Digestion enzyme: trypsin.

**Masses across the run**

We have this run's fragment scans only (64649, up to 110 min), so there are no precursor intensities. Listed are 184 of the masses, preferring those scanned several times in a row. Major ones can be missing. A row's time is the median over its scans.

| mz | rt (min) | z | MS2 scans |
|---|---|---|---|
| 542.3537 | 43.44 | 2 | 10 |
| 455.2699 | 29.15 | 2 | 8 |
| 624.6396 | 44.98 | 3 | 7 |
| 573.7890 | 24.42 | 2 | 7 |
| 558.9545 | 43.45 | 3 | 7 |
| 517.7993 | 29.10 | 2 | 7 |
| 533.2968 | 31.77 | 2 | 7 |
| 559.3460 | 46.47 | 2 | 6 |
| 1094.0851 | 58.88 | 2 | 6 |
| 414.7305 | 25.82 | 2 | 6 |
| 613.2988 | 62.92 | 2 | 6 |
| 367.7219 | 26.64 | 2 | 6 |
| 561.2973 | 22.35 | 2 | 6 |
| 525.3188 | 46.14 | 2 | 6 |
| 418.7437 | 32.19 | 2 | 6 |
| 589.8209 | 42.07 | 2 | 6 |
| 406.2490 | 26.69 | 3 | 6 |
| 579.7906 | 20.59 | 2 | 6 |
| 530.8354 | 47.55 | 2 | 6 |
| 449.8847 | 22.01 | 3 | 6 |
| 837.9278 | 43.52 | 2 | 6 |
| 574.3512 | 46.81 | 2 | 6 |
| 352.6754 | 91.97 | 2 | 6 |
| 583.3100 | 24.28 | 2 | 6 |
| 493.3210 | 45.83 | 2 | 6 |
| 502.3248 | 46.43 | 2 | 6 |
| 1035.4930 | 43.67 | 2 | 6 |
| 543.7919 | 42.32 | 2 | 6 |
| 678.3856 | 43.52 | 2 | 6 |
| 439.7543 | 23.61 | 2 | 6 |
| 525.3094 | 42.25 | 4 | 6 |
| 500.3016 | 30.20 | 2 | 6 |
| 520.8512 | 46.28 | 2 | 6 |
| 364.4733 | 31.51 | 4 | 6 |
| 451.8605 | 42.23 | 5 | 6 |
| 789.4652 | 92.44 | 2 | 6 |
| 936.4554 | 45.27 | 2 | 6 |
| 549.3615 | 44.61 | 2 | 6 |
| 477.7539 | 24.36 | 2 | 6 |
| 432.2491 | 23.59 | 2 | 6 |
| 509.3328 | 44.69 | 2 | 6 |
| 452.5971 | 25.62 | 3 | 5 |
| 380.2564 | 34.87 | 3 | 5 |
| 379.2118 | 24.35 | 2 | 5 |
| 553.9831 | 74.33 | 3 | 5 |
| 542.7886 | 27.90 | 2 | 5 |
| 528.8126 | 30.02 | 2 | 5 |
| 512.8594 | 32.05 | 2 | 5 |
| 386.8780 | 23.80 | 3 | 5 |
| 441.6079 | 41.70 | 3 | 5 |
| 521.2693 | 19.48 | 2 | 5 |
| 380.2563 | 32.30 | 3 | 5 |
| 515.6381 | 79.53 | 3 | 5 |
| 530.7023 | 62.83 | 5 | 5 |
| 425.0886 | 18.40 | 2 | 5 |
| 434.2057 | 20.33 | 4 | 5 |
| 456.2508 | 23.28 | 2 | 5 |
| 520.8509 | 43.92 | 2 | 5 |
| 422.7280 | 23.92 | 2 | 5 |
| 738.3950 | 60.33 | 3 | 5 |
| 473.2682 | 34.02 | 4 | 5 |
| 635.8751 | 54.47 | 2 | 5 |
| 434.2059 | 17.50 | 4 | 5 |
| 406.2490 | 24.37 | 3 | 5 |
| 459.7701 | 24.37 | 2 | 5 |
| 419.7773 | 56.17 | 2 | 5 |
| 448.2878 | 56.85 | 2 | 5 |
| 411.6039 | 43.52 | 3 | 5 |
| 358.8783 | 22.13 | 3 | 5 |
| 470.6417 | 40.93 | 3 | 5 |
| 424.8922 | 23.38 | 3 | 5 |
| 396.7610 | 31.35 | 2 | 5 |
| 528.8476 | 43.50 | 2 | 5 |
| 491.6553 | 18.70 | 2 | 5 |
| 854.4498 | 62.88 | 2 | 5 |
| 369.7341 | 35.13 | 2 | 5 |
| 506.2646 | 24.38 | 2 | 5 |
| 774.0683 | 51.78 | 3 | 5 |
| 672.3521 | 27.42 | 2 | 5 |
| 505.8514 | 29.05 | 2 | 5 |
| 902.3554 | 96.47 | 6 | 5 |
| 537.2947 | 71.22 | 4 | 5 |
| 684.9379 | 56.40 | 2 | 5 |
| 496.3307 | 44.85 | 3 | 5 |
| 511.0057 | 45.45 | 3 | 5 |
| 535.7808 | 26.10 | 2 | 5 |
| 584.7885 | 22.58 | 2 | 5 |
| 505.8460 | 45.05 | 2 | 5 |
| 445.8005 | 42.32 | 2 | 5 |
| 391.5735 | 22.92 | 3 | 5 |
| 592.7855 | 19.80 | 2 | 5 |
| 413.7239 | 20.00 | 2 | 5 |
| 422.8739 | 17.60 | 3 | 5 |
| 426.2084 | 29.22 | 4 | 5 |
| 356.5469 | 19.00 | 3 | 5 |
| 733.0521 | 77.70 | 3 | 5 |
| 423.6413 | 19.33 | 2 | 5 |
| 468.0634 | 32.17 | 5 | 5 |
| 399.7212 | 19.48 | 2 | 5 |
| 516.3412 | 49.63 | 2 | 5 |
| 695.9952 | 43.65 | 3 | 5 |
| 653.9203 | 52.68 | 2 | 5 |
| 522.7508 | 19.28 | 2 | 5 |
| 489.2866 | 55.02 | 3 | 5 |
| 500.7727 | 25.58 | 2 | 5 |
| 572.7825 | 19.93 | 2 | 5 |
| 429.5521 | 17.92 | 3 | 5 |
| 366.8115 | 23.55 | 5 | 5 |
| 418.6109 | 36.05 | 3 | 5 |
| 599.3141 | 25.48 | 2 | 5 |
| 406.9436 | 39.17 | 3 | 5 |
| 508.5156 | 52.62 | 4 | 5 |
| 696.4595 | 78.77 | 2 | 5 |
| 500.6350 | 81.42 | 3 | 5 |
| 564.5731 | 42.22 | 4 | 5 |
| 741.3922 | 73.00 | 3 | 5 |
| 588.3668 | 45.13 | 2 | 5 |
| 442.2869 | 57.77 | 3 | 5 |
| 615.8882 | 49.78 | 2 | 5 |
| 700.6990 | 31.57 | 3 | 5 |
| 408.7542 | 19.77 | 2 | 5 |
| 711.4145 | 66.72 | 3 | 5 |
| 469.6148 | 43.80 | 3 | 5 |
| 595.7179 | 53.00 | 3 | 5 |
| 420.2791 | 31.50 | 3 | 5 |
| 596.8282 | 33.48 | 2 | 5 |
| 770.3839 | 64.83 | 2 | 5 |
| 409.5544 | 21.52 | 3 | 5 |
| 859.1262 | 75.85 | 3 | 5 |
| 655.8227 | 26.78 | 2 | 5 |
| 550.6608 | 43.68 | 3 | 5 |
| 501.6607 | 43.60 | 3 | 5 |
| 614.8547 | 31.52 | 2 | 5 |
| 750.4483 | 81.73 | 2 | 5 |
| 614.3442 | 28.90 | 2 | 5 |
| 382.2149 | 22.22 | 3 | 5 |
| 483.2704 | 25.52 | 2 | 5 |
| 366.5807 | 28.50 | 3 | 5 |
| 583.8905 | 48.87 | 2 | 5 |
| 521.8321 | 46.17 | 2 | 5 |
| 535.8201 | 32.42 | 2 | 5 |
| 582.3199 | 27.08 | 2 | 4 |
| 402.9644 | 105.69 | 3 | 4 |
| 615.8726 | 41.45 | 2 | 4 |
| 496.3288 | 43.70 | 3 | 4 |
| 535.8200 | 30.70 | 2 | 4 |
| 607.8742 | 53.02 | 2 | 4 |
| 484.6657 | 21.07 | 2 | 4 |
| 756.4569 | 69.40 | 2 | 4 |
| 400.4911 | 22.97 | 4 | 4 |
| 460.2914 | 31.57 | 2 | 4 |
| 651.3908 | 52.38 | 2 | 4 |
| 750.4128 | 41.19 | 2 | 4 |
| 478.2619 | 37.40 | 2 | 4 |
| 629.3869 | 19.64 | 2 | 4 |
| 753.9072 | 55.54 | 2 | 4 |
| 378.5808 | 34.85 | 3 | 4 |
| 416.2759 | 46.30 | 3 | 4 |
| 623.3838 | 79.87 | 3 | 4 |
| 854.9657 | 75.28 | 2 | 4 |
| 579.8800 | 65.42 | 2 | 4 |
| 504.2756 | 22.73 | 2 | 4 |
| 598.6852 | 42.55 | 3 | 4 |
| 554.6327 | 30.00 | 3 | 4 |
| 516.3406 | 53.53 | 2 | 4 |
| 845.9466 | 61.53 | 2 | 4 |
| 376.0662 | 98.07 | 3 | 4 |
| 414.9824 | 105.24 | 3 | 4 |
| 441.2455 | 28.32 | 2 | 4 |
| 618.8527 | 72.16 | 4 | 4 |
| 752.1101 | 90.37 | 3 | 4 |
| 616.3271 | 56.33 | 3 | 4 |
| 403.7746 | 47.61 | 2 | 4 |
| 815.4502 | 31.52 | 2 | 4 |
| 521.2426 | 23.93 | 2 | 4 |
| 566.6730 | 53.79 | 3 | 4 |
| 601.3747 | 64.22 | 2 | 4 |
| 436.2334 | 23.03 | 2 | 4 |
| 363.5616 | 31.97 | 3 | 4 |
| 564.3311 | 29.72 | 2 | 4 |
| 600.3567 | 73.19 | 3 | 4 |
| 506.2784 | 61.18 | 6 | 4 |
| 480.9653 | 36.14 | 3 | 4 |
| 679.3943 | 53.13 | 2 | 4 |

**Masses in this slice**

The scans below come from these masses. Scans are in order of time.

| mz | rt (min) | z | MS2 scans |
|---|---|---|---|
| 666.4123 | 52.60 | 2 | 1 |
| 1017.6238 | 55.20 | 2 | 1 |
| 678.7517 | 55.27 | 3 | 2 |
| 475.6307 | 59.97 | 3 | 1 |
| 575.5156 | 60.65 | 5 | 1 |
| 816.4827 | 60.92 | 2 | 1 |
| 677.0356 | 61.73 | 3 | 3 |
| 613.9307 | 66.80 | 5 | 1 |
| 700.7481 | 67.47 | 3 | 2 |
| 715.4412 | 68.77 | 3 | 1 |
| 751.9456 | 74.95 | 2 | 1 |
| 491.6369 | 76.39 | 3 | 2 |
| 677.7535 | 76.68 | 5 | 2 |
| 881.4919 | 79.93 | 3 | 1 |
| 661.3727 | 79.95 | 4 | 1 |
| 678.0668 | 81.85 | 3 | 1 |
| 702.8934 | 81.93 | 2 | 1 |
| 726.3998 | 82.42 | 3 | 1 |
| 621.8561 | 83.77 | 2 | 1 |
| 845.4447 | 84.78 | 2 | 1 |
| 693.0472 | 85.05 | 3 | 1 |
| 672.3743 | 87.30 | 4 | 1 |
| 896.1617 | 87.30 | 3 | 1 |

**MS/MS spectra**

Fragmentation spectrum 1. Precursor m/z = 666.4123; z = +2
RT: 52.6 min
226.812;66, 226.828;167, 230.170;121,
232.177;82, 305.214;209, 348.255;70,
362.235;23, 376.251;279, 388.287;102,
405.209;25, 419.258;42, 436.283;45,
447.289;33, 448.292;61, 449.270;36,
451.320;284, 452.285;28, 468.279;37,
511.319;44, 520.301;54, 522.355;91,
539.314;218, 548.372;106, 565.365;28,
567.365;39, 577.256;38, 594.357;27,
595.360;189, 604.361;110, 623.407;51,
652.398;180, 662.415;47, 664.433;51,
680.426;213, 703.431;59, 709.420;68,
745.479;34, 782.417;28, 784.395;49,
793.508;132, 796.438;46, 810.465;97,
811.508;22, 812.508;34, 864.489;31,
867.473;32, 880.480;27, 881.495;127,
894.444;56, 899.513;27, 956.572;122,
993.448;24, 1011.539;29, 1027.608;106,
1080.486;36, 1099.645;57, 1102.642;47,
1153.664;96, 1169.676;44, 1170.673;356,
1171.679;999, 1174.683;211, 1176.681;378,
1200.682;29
Marked peaks:
- whole tag, 305.214
- a1, 348.255
- b1, 376.251
- y1, 451.320
- a2, 511.319
- y2, 522.355
- b2, 539.314
- y3, 623.407
- b3, 652.398
- y4-H2O, 662.415
- y4, 680.426
- b4, 709.420
- y5, 793.508
- b5, 810.465
- y6, 956.572
Plausible peptides:
* (tmtpro)-AYLGTAK(tmtpro) (prob. 0.99)

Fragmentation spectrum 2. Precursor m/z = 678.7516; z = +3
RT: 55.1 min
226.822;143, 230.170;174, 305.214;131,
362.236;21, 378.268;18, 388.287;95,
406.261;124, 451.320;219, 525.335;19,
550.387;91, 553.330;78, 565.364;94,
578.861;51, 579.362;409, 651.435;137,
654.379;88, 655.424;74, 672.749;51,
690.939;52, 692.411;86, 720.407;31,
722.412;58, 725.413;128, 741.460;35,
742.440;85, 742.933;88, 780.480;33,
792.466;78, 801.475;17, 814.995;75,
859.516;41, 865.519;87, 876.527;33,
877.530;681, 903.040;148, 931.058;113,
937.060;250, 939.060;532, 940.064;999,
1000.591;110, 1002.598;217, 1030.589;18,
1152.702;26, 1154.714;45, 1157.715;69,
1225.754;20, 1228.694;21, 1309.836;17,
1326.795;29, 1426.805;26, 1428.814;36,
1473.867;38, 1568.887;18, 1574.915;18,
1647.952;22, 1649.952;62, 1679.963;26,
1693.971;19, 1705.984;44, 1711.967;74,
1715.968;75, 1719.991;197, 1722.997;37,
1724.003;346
Marked peaks:
- whole tag, 305.214
- a1, 378.268
- b1, 406.261
- y1, 451.320
- a2, 525.335
- y2, 550.387
- b2, 553.330
- b5^2, 579.362
- y3, 651.435
- b3, 654.379
- y6^2, 655.424
- precursor-H2O^3, 672.749
- y7^2, 690.939
- b7^2, 692.411
- b4, 725.413
- y8^2, 741.460
- b8^2, 742.933
- y4, 780.480
- b9^2, 792.466
- y9^2, 814.995
- y5-H2O, 859.516
- y5, 877.530
- b5, 1157.715
- y6, 1309.836
Plausible peptides:
* (tmtpro)-TFTAK(tmtpro)PETVK(tmtpro) (prob. 0.99)

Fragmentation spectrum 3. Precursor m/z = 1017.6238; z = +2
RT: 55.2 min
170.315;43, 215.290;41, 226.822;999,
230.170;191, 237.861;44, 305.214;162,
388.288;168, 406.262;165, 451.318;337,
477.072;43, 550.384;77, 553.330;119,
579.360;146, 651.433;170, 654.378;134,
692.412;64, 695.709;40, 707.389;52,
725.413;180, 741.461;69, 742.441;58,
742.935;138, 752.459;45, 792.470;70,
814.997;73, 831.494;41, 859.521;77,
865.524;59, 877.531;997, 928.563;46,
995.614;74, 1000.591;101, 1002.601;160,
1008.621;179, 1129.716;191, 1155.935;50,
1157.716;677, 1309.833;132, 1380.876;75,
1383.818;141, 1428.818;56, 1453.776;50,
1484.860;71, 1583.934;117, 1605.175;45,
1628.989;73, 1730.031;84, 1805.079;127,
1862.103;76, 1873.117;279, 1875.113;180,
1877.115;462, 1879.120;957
The same neutral mass as scan 2, at another charge and at about the same time. Recurring here: scan 2's b9^2, y1, y2, y3, y5, y6, y8^2 and y9^2.
Marked peaks:
- whole tag, 305.214
- b1, 406.262
- y1, 451.318
- y2, 550.384
- b2, 553.330
- b5^2, 579.360
- y3, 651.433
- b3, 654.378
- b7^2, 692.412
- b4, 725.413
- y8^2, 741.461
- b8^2, 742.935
- int(FTAK(tmtpro)), 752.459
- b9^2, 792.470
- y9^2, 814.997
- y5-H2O, 859.521
- y5, 877.531
- precursor-H2O^2, 1008.621
- a5, 1129.716
- b5, 1157.716
- y6, 1309.833
- y7, 1380.876
- b7, 1383.818
- b8, 1484.860
- b9, 1583.934
- y9, 1628.989
Plausible peptides:
* (tmtpro)-TFTAK(tmtpro)PETVK(tmtpro) (prob. 0.99)

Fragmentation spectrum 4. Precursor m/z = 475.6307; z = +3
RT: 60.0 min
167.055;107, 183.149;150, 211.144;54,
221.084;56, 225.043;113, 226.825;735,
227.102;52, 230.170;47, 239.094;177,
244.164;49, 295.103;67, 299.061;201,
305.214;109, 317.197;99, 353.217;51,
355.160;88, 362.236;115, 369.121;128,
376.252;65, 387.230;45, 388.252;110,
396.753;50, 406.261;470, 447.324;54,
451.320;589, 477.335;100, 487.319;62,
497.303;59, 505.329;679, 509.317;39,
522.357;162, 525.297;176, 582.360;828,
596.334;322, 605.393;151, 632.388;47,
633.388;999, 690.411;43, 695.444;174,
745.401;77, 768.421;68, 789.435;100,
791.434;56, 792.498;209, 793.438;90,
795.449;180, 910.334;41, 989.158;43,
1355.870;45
Marked peaks:
- int(PL-CO), 183.149
- int(PL), 211.144
- whole tag, 305.214
- y4^2, 396.753
- b1, 406.261
- y1, 451.320
- a2, 477.335
- b2-H2O, 487.319
- b2, 505.329
- y2, 582.360
- a3, 605.393
- b3, 633.388
- y3, 695.444
- y4, 792.498
Plausible peptides:
* (tmtpro)-TVQPLMK(tmtpro) (prob. 0.99)

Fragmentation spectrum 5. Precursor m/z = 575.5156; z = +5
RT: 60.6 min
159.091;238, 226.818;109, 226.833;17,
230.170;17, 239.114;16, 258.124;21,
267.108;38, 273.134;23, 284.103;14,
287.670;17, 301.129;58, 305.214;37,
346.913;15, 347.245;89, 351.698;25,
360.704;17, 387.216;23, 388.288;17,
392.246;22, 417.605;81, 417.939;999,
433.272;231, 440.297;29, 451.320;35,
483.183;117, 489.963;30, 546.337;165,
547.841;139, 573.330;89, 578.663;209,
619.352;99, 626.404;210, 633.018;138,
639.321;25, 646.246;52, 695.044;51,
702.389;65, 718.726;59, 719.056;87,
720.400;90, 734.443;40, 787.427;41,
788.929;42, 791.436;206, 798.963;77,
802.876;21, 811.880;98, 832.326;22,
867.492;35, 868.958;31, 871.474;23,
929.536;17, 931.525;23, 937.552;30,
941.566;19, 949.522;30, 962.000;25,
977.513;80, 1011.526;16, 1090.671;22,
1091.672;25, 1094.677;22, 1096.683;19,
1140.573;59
Marked peaks:
- immonium W, 159.091
- int(HE-CO), 239.114
- int(AW), 258.124
- int(HE), 267.108
- int(YH-CO), 273.134
- int(YH), 301.129
- whole tag, 305.214
- y3^3, 347.245
- y5^3, 417.939
- b1, 433.272
- int(HETD), 483.183
- y7^3, 489.963
- y9^3, 578.663
- b2, 619.352
- y5^2, 626.404
- y10^3, 633.018
- b7^2, 639.321
- y11^3, 695.044
- b3-H2O, 702.389
- y12^3, 718.726
- y12^3 isotope, 719.056
- b3, 720.400
- y7^2, 734.443
- b4, 791.436
- y8^2, 798.963
- b10-H2O^2, 802.876
- b10^2, 811.880
- y9^2, 867.492
- a5, 949.522
- b5, 977.513
- b6, 1140.573
Plausible peptides:
* (tmtpro)-QWTAWYHETDPDK(tmtpro)K(tmtpro)R (prob. 0.99)

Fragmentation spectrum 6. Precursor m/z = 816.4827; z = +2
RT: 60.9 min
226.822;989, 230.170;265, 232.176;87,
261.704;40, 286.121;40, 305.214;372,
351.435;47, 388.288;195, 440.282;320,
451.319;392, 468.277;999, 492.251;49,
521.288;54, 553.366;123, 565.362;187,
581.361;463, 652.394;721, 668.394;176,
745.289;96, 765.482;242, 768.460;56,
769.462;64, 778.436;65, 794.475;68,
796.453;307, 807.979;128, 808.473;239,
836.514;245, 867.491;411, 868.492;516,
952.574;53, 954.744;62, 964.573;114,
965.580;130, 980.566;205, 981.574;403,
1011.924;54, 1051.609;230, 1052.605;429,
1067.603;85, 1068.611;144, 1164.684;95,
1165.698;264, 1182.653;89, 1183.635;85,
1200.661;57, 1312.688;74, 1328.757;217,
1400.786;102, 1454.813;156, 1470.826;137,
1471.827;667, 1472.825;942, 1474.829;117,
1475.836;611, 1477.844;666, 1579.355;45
Marked peaks:
- whole tag, 305.214
- a1, 440.282
- y1, 451.319
- b1, 468.277
- a2, 553.366
- y2, 565.362
- b2, 581.361
- y3, 652.394
- b3, 668.394
- y4, 765.482
- a4, 768.460
- b4-H2O, 778.436
- b4, 796.453
- y5, 836.514
- b5, 867.491
- a6, 952.574
- y6, 964.573
- y6 isotope, 965.580
- b6, 980.566
- y7, 1051.609
- b7, 1067.603
- y8, 1164.684
Plausible peptides:
* (tmtpro)-YISQAISNK(tmtpro) (prob. 0.99)

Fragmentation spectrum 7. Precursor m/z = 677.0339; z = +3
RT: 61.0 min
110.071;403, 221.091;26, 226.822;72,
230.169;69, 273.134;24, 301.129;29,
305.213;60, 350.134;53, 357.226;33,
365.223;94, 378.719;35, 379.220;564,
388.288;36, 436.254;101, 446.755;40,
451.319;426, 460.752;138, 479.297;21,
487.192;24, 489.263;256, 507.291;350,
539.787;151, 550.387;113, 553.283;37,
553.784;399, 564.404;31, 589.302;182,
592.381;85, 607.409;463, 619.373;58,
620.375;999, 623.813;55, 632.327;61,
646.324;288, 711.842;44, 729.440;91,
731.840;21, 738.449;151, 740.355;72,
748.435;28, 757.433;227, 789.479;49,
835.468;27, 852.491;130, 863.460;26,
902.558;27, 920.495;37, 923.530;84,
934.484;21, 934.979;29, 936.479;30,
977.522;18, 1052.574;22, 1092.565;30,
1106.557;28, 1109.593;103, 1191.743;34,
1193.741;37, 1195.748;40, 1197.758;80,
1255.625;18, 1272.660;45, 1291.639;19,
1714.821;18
Marked peaks:
- immonium H, 110.071
- int(YG), 221.091
- int(HY-CO), 273.134
- int(HY), 301.129
- whole tag, 305.213
- int(YGE), 350.134
- b4^2, 379.220
- b1, 436.254
- y1, 451.319
- b5^2, 460.752
- a2, 479.297
- int(HYGE), 487.192
- b6^2, 489.263
- b2, 507.291
- y2, 550.387
- b7^2, 553.784
- b8^2, 589.302
- a3, 592.381
- y3, 607.409
- b3, 620.375
- b9^2, 646.324
- b10^2, 711.842
- a4, 729.440
- b11-NH3^2, 731.840
- y4, 738.449
- b11^2, 740.355
- b4, 757.433
- y5-NH3, 835.468
- y5, 852.491
- b5, 920.495
- y6, 923.530
- b6, 977.522
- y7, 1052.574
- y8-NH3, 1092.565
- b7, 1106.557
- y8, 1109.593
- y9-NH3, 1255.625
- y9, 1272.660
- b9, 1291.639
Plausible peptides:
* (tmtpro)-MALHYGEANMGVK(tmtpro) (prob. 0.99)

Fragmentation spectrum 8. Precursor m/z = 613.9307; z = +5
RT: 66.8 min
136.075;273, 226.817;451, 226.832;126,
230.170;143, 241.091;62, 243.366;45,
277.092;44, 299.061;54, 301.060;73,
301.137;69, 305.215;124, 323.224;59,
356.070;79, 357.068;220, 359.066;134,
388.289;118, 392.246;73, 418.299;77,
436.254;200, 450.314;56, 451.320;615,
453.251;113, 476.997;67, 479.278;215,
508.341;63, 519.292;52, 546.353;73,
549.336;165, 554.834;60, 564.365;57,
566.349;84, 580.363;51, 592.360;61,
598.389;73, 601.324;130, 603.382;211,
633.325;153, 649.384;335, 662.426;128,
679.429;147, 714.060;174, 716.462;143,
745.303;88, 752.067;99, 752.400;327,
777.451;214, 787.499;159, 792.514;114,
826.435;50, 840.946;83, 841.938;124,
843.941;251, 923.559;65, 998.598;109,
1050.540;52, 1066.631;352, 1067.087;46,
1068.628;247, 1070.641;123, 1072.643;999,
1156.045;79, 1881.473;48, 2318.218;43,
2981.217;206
Marked peaks: no ion series assigned
Plausible peptides: unknown

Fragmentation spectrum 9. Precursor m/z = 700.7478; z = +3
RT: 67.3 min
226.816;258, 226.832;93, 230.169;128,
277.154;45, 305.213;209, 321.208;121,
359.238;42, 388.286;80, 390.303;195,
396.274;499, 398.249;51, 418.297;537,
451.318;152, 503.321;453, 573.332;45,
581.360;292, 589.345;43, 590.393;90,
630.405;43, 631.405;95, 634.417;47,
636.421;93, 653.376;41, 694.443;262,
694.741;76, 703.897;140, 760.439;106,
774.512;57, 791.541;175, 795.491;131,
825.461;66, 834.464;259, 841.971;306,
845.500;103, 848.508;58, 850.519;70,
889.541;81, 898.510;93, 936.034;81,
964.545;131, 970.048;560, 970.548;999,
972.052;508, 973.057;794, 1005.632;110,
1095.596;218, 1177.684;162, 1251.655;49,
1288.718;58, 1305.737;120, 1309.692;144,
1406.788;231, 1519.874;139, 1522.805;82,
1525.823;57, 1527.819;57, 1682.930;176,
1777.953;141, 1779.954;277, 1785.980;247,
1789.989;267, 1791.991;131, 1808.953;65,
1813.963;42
Marked peaks:
- int(YL), 277.154
- whole tag, 305.213
- a1, 390.303
- y4^2, 396.274
- b1, 418.297
- y1, 451.318
- y6^2, 503.321
- b2, 581.360
- y8^2, 589.345
- y2-NH3, 590.393
- y9^2, 653.376
- b3, 694.443
- precursor-H2O^3, 694.741
- y10^2, 703.897
- y11^2, 760.439
- y4-NH3, 774.512
- y4, 791.541
- b4, 795.491
- b12^2, 825.461
- y12^2, 841.971
- y5-NH3, 889.541
- y6, 1005.632
- b7, 1095.596
- y8, 1177.684
- y9-NH3, 1288.718
- y9, 1305.737
- b9, 1309.692
- y10, 1406.788
- y11, 1519.874
- y12, 1682.930
Plausible peptides:
* (tmtpro)-IYLTQGDVDAIRK(tmtpro) (prob. 0.99)

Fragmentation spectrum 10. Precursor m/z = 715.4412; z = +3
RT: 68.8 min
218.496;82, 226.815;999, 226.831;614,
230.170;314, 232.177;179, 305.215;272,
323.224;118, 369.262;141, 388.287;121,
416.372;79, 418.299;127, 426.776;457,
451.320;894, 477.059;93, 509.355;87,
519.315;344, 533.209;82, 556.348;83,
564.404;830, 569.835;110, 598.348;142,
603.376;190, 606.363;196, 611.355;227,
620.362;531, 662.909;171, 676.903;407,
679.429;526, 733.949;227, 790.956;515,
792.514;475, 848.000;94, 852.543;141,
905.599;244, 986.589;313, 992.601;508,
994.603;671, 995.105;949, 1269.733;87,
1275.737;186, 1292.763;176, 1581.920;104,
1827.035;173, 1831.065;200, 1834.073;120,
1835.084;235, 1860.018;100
Marked peaks:
- whole tag, 305.215
- b1^2, 369.262
- b2^2, 426.776
- y1, 451.320
- b4^2, 519.315
- y2, 564.404
- b5^2, 569.835
- b6-H2O^2, 611.355
- b6^2, 620.362
- b7^2, 676.903
- y3, 679.429
- b9^2, 790.956
- y4, 792.514
- b2, 852.543
- y5, 905.599
- y9-NH3, 1275.737
- y9, 1292.763
Plausible peptides:
* (tmtpro)-K(tmtpro)DGQTTLLDLK(tmtpro) (prob. 0.99)

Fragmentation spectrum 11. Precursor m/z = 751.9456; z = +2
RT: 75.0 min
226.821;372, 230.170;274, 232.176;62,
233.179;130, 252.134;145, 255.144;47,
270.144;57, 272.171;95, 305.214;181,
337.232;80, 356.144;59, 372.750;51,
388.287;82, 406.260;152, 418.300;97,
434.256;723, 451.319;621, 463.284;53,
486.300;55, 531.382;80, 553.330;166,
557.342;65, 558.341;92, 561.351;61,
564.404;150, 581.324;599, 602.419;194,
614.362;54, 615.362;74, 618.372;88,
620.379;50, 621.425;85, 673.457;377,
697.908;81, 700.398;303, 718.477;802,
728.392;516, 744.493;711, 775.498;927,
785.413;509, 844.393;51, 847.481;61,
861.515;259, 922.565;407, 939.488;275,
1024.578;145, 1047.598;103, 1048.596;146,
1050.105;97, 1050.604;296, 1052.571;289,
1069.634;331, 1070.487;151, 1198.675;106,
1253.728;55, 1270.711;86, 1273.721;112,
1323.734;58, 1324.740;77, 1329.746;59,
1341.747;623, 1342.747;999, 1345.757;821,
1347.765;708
Marked peaks:
- whole tag, 305.214
- a1, 406.260
- b1, 434.256
- y1, 451.319
- a2, 553.330
- y2, 564.404
- b2, 581.324
- y3, 621.425
- a3, 700.398
- y4, 718.477
- b3, 728.392
- y5, 775.498
- b4, 785.413
- y6, 922.565
- b6, 939.488
- a7, 1024.578
- b7, 1052.571
- y7, 1069.634
Plausible peptides:
* (tmtpro)-EFFGPGLK(tmtpro) (prob. 0.99)

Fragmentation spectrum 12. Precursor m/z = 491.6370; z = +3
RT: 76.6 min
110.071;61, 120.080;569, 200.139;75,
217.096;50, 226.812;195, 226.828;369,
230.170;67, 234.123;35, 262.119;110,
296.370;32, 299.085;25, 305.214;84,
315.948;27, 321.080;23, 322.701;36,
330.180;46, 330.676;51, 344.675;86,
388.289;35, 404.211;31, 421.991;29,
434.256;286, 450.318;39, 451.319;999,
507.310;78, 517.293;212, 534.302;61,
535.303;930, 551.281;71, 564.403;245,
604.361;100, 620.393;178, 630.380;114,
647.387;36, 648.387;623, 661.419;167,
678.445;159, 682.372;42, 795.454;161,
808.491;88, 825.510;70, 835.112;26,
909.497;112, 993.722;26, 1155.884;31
Marked peaks:
- immonium F, 120.080
- int(FN-CO), 234.123
- int(FN), 262.119
- whole tag, 305.214
- b1, 434.256
- y1, 451.319
- a2, 507.310
- b2-H2O, 517.293
- b2, 535.303
- y2, 564.403
- a3, 620.393
- b3-H2O, 630.380
- b3, 648.387
- y3-NH3, 661.419
- y3, 678.445
- b4, 795.454
- y4-NH3, 808.491
- y4, 825.510
- b5, 909.497
Plausible peptides:
* (tmtpro)-ETIFNLK(tmtpro) (prob. 0.99)

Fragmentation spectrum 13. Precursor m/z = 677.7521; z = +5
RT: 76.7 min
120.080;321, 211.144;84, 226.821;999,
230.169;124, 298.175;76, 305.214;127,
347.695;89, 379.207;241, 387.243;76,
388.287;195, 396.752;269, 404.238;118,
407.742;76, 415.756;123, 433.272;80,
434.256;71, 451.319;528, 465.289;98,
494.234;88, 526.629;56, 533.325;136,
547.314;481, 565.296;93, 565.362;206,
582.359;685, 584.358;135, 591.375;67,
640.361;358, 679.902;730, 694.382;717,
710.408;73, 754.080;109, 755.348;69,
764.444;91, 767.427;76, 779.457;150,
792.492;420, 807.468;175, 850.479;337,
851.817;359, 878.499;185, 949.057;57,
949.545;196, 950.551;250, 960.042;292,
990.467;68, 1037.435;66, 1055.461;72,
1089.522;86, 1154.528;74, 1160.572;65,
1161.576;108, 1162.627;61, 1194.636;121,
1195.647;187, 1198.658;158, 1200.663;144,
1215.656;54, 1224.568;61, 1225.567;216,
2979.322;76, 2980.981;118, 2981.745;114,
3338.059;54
Marked peaks: no ion series assigned
Plausible peptides: no reliable match

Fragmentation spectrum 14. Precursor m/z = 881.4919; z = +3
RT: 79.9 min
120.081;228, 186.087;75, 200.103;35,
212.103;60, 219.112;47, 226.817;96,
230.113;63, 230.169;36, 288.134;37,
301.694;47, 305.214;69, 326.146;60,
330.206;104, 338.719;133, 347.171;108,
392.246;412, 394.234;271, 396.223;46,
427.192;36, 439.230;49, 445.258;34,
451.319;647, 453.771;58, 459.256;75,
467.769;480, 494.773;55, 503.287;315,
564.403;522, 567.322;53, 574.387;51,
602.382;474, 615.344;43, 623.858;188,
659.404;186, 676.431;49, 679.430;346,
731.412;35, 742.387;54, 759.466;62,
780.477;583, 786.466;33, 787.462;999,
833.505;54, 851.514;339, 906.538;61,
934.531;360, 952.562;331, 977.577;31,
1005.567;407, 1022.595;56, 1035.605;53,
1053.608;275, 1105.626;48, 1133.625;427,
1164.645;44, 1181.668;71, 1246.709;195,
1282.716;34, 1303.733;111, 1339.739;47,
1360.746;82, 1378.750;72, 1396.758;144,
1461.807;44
Marked peaks:
- immonium F, 120.081
- int(GQ), 186.087
- int(AQ), 200.103
- int(TQ-H2O), 212.103
- int(FA), 219.112
- int(TQ), 230.113
- whole tag, 305.214
- int(QFA), 347.171
- b1, 392.246
- int(PLGQ), 396.223
- y1, 451.319
- y2, 564.403
- a3, 574.387
- b3, 602.382
- b4, 659.404
- y3, 679.430
- a5, 759.466
- y4, 780.477
- b5, 787.462
- y5-H2O, 833.505
- y5, 851.514
- a6, 906.538
- b6, 934.531
- y6, 952.562
- a7, 977.577
- b7, 1005.567
- y7-H2O, 1035.605
- y7, 1053.608
- a8, 1105.626
- b8, 1133.625
- y8-NH3, 1164.645
- y8, 1181.668
- b9, 1246.709
- y9, 1282.716
- b10, 1303.733
- y10, 1339.739
- b11, 1360.746
- y11-H2O, 1378.750
- y11, 1396.758
- b12, 1461.807
Plausible peptides:
* (tmtpro)-SPLGQFAQLGGTQTTATDLK(tmtpro) (prob. 0.99)

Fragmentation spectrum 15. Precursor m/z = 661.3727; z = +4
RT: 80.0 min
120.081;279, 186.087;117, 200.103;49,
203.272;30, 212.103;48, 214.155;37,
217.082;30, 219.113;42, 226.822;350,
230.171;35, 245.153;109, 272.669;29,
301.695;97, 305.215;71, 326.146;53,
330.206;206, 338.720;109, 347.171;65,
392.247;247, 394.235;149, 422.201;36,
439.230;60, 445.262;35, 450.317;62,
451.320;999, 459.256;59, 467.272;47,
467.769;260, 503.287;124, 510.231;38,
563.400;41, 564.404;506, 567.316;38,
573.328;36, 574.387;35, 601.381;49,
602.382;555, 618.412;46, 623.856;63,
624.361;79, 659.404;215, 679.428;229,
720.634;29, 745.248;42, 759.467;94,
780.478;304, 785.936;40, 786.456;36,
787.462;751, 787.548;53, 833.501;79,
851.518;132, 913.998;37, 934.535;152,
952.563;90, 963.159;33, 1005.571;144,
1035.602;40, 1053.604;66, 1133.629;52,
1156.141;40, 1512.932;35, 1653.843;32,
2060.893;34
Same neutral mass as scan 14, at another charge and at about the same time. Shared peaks include scan 14's b8, y1, y2, y3, y4, y5, y6 and y7.
Marked peaks:
- immonium F, 120.081
- int(GQ), 186.087
- int(AQ), 200.103
- int(TD), 217.082
- int(FA), 219.113
- whole tag, 305.215
- int(QFA), 347.171
- b1, 392.247
- y1, 451.320
- y2, 564.404
- a3, 574.387
- b3, 602.382
- b4, 659.404
- y3, 679.428
- a5, 759.467
- y4, 780.478
- b5, 787.462
- y5-H2O, 833.501
- y5, 851.518
- b6, 934.535
- y6, 952.563
- b7, 1005.571
- y7-H2O, 1035.602
- y7, 1053.604
- b8, 1133.629
Plausible peptides:
* (tmtpro)-SPLGQFAQLGGTQTTATDLK(tmtpro) (prob. 0.99)

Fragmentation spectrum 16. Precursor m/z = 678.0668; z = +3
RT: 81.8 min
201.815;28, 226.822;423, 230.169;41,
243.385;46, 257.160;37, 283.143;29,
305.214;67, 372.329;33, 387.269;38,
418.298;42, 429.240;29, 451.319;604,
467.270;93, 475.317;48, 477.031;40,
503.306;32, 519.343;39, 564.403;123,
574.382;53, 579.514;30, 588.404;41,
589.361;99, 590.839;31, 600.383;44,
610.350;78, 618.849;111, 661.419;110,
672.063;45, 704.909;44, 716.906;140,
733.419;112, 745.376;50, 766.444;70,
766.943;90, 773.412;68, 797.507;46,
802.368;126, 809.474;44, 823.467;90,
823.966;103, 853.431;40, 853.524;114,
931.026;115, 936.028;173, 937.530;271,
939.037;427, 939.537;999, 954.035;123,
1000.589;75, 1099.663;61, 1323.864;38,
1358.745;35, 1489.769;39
Marked peaks:
- y2-NH3, 257.160
- whole tag, 305.214
- y3, 387.269
- b1, 418.298
- b5^2, 467.270
- b2, 519.343
- y5, 600.383
- b8^2, 618.849
- precursor-H2O^3, 672.063
- b10^2, 716.906
- b11^2, 766.444
- b11^2 isotope, 766.943
- b12^2, 823.467
- b12^2 isotope, 823.966
- y8, 853.524
- y9, 1000.589
- y10, 1099.663
Plausible peptides:
* (tmtpro)-LTREEVFGPVVNLVR (prob. 0.99)

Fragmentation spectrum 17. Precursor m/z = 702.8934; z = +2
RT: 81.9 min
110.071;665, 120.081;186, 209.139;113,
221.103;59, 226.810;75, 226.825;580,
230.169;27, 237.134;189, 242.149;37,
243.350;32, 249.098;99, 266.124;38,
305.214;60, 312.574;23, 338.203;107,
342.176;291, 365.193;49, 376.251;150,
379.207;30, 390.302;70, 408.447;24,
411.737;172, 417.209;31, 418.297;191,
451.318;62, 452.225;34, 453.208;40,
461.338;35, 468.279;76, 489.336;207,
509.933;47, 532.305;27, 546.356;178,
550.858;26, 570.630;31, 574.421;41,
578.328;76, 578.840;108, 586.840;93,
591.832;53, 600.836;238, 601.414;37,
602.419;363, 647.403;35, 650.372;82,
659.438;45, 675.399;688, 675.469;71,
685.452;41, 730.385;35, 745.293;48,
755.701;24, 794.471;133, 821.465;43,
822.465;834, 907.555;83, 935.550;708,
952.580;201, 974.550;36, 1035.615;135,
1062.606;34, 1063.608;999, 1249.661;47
Marked peaks:
- immonium H, 110.071
- immonium F, 120.081
- int(HV-CO), 209.139
- int(HV), 237.134
- int(LQ), 242.149
- int(QH), 266.124
- whole tag, 305.214
- y3, 342.176
- int(QHV), 365.193
- int(LQH), 379.207
- a1, 390.302
- b1, 418.297
- y4-H2O, 452.225
- y4-NH3, 453.208
- b2, 546.356
- b7-H2O^2, 591.832
- b7^2, 600.836
- a3, 647.403
- b8^2, 650.372
- b3, 675.399
- y6, 730.385
- a4, 794.471
- b4, 822.465
- a5, 907.555
- b5, 935.550
- a6, 1035.615
- b6, 1063.608
Plausible peptides:
* (tmtpro)-LQEFLQHVS (prob. 0.99)

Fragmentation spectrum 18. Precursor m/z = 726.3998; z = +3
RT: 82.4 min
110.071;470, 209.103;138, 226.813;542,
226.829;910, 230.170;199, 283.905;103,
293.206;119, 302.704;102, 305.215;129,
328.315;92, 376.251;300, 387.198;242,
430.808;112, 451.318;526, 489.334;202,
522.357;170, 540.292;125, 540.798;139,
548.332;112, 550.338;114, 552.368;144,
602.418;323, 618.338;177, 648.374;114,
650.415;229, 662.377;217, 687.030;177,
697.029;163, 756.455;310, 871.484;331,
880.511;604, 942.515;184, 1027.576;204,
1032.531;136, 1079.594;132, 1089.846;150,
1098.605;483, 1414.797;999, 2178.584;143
Marked peaks:
- immonium H, 110.071
- int(AH), 209.103
- whole tag, 305.215
- b1, 376.251
- y1, 451.318
- b2, 489.334
- y7^2, 540.292
- y7^2 isotope, 540.798
- y2, 552.368
- b3, 602.418
- b8^2, 618.338
- y4, 756.455
- y5, 871.484
- b5, 880.511
- y6, 942.515
- b6, 1027.576
- b7, 1098.605
Plausible peptides:
* (tmtpro)-AILYDFAHAN(deam)GFTK(tmtpro) (prob. 0.99)

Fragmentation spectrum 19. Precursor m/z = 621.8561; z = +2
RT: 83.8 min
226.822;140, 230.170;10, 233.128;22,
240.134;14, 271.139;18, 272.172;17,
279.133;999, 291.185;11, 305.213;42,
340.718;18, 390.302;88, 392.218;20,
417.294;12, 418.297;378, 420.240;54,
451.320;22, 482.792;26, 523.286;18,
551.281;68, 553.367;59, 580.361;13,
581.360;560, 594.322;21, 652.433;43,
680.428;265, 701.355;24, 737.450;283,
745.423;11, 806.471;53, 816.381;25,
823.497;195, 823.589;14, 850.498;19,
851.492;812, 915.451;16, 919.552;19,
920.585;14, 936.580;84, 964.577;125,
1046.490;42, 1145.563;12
Marked peaks:
- int(VGN), 271.139
- y2, 279.133
- whole tag, 305.213
- a1, 390.302
- y3, 392.218
- b1, 418.297
- a2, 553.367
- b2, 581.360
- a3, 652.433
- b3, 680.428
- b4, 737.450
- a5, 823.497
- b5, 851.492
- a6, 936.580
- b6, 964.577
Plausible peptides:
* (tmtpro)-LYVGNLPY (prob. 0.99)

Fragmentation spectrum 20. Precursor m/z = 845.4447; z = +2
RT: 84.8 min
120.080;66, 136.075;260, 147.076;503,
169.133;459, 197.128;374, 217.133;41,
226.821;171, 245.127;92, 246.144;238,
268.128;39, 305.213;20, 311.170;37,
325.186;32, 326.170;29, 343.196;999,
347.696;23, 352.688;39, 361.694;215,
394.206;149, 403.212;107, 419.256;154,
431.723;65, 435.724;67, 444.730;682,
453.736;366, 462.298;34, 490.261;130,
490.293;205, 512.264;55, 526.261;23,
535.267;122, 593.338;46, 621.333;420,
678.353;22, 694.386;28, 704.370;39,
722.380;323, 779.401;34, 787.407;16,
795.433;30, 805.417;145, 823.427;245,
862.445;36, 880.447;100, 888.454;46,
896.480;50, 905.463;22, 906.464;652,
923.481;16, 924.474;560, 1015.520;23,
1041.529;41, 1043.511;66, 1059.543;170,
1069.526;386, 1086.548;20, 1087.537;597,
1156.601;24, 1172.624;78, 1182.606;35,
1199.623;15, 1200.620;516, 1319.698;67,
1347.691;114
Marked peaks:
- immonium F, 120.080
- immonium Y, 136.075
- y1, 147.076
- int(PV-CO), 169.133
- int(PV), 197.128
- int(FP-CO), 217.133
- int(FP), 245.127
- y2, 246.144
- whole tag, 305.213
- y3-H2O, 325.186
- y3-NH3, 326.170
- y3, 343.196
- b1, 419.256
- a2, 462.298
- y4, 490.261
- b2, 490.293
- a3, 593.338
- b3, 621.333
- a4, 694.386
- b4-H2O, 704.370
- b4, 722.380
- a5, 795.433
- b5-H2O, 805.417
- b5, 823.427
- a6, 896.480
- b6-H2O, 906.464
- b6, 924.474
- a7, 1059.543
- b7-H2O, 1069.526
- b7, 1087.537
- a8, 1172.624
- b8-H2O, 1182.606
- b8, 1200.620
- a9, 1319.698
- b9, 1347.691
Plausible peptides:
* (tmtpro)-NAMTTTYLFPVQ (prob. 0.99)

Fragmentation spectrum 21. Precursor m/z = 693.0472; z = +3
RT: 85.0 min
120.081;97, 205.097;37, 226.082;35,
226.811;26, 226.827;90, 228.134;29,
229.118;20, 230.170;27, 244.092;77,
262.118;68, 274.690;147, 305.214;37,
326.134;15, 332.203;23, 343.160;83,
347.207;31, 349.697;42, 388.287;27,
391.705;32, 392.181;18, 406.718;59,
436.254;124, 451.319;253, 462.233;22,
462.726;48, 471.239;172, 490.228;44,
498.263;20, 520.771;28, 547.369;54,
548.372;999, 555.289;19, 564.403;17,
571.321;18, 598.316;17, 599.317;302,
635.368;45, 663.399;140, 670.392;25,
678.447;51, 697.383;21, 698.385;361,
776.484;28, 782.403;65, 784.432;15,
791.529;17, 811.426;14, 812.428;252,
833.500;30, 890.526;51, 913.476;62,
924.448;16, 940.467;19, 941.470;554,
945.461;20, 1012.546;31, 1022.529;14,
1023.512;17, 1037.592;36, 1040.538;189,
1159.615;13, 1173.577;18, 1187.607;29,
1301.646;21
Marked peaks:
- immonium F, 120.081
- int(FG), 205.097
- int(NE-H2O), 226.082
- int(GGL), 228.134
- int(EV), 229.118
- int(NE), 244.092
- int(FGG), 262.118
- y2^2, 274.690
- whole tag, 305.214
- y3^2, 332.203
- int(VNE), 343.160
- b1, 436.254
- y1, 451.319
- int(NEVF), 490.228
- y2, 548.372
- a2, 571.321
- b2, 599.317
- y3, 663.399
- a3, 670.392
- b3, 698.385
- y4, 776.484
- a4, 784.432
- b4, 812.428
- y5, 833.500
- y6, 890.526
- a5, 913.476
- b5-NH3, 924.448
- b5, 941.470
- a6, 1012.546
- b6-H2O, 1022.529
- b6-NH3, 1023.512
- y7, 1037.592
- b6, 1040.538
- a7, 1159.615
- b7, 1187.607
- b9, 1301.646
Plausible peptides:
* (tmtpro)-MYVNEVFGGLDPK(tmtpro) (prob. 0.99)
Likely also present: (tmtpro)-GTTAM(ox)YLDLINIK(tmtpro), 3+, precursor 693.07. Ions: y2 564.403, b4 635.368, y3 678.447, b5 782.403, y4 791.529, b6 945.461, b8 1173.577

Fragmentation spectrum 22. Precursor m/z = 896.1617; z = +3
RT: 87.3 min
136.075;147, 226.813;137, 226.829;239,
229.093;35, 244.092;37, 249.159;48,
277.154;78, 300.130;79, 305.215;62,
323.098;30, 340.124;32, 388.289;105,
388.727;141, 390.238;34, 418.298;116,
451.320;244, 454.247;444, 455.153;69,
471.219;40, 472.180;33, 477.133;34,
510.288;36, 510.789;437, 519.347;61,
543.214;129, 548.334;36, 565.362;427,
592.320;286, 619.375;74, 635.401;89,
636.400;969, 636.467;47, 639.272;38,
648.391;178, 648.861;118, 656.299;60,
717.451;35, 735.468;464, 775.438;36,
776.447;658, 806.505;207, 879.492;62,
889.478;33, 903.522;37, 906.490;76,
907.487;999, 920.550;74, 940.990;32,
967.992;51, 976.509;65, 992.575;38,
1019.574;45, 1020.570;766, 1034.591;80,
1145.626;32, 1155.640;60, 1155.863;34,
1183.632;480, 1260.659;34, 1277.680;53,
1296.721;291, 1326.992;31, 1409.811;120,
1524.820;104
Marked peaks:
- immonium Y, 136.075
- int(NN), 229.093
- int(DQ), 244.092
- int(IY-CO), 249.159
- int(IY), 277.154
- int(NNA), 300.130
- whole tag, 305.215
- int(IYL), 390.238
- b1, 418.298
- y1, 451.320
- int(LDQN), 471.219
- int(DQNN), 472.180
- b2, 519.347
- y2-NH3, 548.334
- y2, 565.362
- y3-NH3, 619.375
- y3, 636.400
- b3, 648.391
- y4, 735.468
- b4, 776.447
- y5, 806.505
- a5, 879.492
- b5-H2O, 889.478
- y6-NH3, 903.522
- b5, 907.487
- y6, 920.550
- a6, 992.575
- b6, 1020.570
- y7, 1034.591
- y8-NH3, 1145.626
- a7, 1155.640
- b7, 1183.632
- y9-NH3, 1260.659
- y9, 1277.680
- b8, 1296.721
- b9, 1409.811
- b10, 1524.820
Plausible peptides:
* (tmtpro)-LTEQMIYLLDQNNAVANK(tmtpro) (prob. 0.99)

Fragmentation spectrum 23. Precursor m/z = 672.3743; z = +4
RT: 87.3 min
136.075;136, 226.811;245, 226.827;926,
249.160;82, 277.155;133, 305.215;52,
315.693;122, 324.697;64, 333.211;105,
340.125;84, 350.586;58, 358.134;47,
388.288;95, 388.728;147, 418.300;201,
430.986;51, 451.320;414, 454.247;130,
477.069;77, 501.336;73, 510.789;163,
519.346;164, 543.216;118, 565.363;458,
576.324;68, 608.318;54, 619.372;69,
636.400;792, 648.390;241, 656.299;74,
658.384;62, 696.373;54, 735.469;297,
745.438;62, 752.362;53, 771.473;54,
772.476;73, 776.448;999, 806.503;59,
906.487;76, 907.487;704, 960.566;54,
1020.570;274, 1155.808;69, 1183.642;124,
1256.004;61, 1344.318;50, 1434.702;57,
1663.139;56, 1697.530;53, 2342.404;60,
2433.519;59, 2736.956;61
Same neutral mass as scan 22, at another charge and at about the same time. Recurring here: scan 22's b5, b6, b7, y1, y2, y3, y4 and y5.
Marked peaks:
- immonium Y, 136.075
- int(IY-CO), 249.160
- int(IY), 277.155
- whole tag, 305.215
- int(DQN), 358.134
- b1, 418.300
- y1, 451.320
- b2-H2O, 501.336
- b2, 519.346
- y2, 565.363
- y3-NH3, 619.372
- y3, 636.400
- b3, 648.390
- y4, 735.469
- b4, 776.448
- y5, 806.503
- b5, 907.487
- b6, 1020.570
- b7, 1183.642
Plausible peptides:
* (tmtpro)-LTEQMIYLLDQNNAVANK(tmtpro) (prob. 0.99)

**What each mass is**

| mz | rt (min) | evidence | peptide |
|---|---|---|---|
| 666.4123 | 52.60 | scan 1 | (tmtpro)-AYLGTAK(tmtpro) |
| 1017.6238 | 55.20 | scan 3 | (tmtpro)-TFTAK(tmtpro)PETVK(tmtpro) |
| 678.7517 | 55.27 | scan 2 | (tmtpro)-TFTAK(tmtpro)PETVK(tmtpro) |
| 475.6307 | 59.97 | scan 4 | (tmtpro)-TVQPLMK(tmtpro) |
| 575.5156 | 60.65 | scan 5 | (tmtpro)-QWTAWYHETDPDK(tmtpro)K(tmtpro)R |
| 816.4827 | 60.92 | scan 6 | (tmtpro)-YISQAISNK(tmtpro) |
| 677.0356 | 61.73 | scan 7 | (tmtpro)-MALHYGEANMGVK(tmtpro) |
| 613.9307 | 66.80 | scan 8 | unknown |
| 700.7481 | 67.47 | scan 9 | (tmtpro)-IYLTQGDVDAIRK(tmtpro) |
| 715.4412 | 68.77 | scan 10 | (tmtpro)-K(tmtpro)DGQTTLLDLK(tmtpro) |
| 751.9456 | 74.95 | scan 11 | (tmtpro)-EFFGPGLK(tmtpro) |
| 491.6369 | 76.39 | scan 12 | (tmtpro)-ETIFNLK(tmtpro) |
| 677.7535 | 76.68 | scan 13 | unknown |
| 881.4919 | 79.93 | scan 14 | (tmtpro)-SPLGQFAQLGGTQTTATDLK(tmtpro) |
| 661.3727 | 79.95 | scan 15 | (tmtpro)-SPLGQFAQLGGTQTTATDLK(tmtpro) |
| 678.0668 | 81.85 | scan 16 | (tmtpro)-LTREEVFGPVVNLVR |
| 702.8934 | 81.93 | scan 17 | (tmtpro)-LQEFLQHVS |
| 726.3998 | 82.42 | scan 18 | (tmtpro)-AILYDFAHAN(deam)GFTK(tmtpro) |
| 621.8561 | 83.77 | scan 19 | (tmtpro)-LYVGNLPY |
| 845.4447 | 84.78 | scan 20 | (tmtpro)-NAMTTTYLFPVQ |
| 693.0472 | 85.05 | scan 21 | (tmtpro)-MYVNEVFGGLDPK(tmtpro) |
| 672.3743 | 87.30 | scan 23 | (tmtpro)-LTEQMIYLLDQNNAVANK(tmtpro) |
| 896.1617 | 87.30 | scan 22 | (tmtpro)-LTEQMIYLLDQNNAVANK(tmtpro) |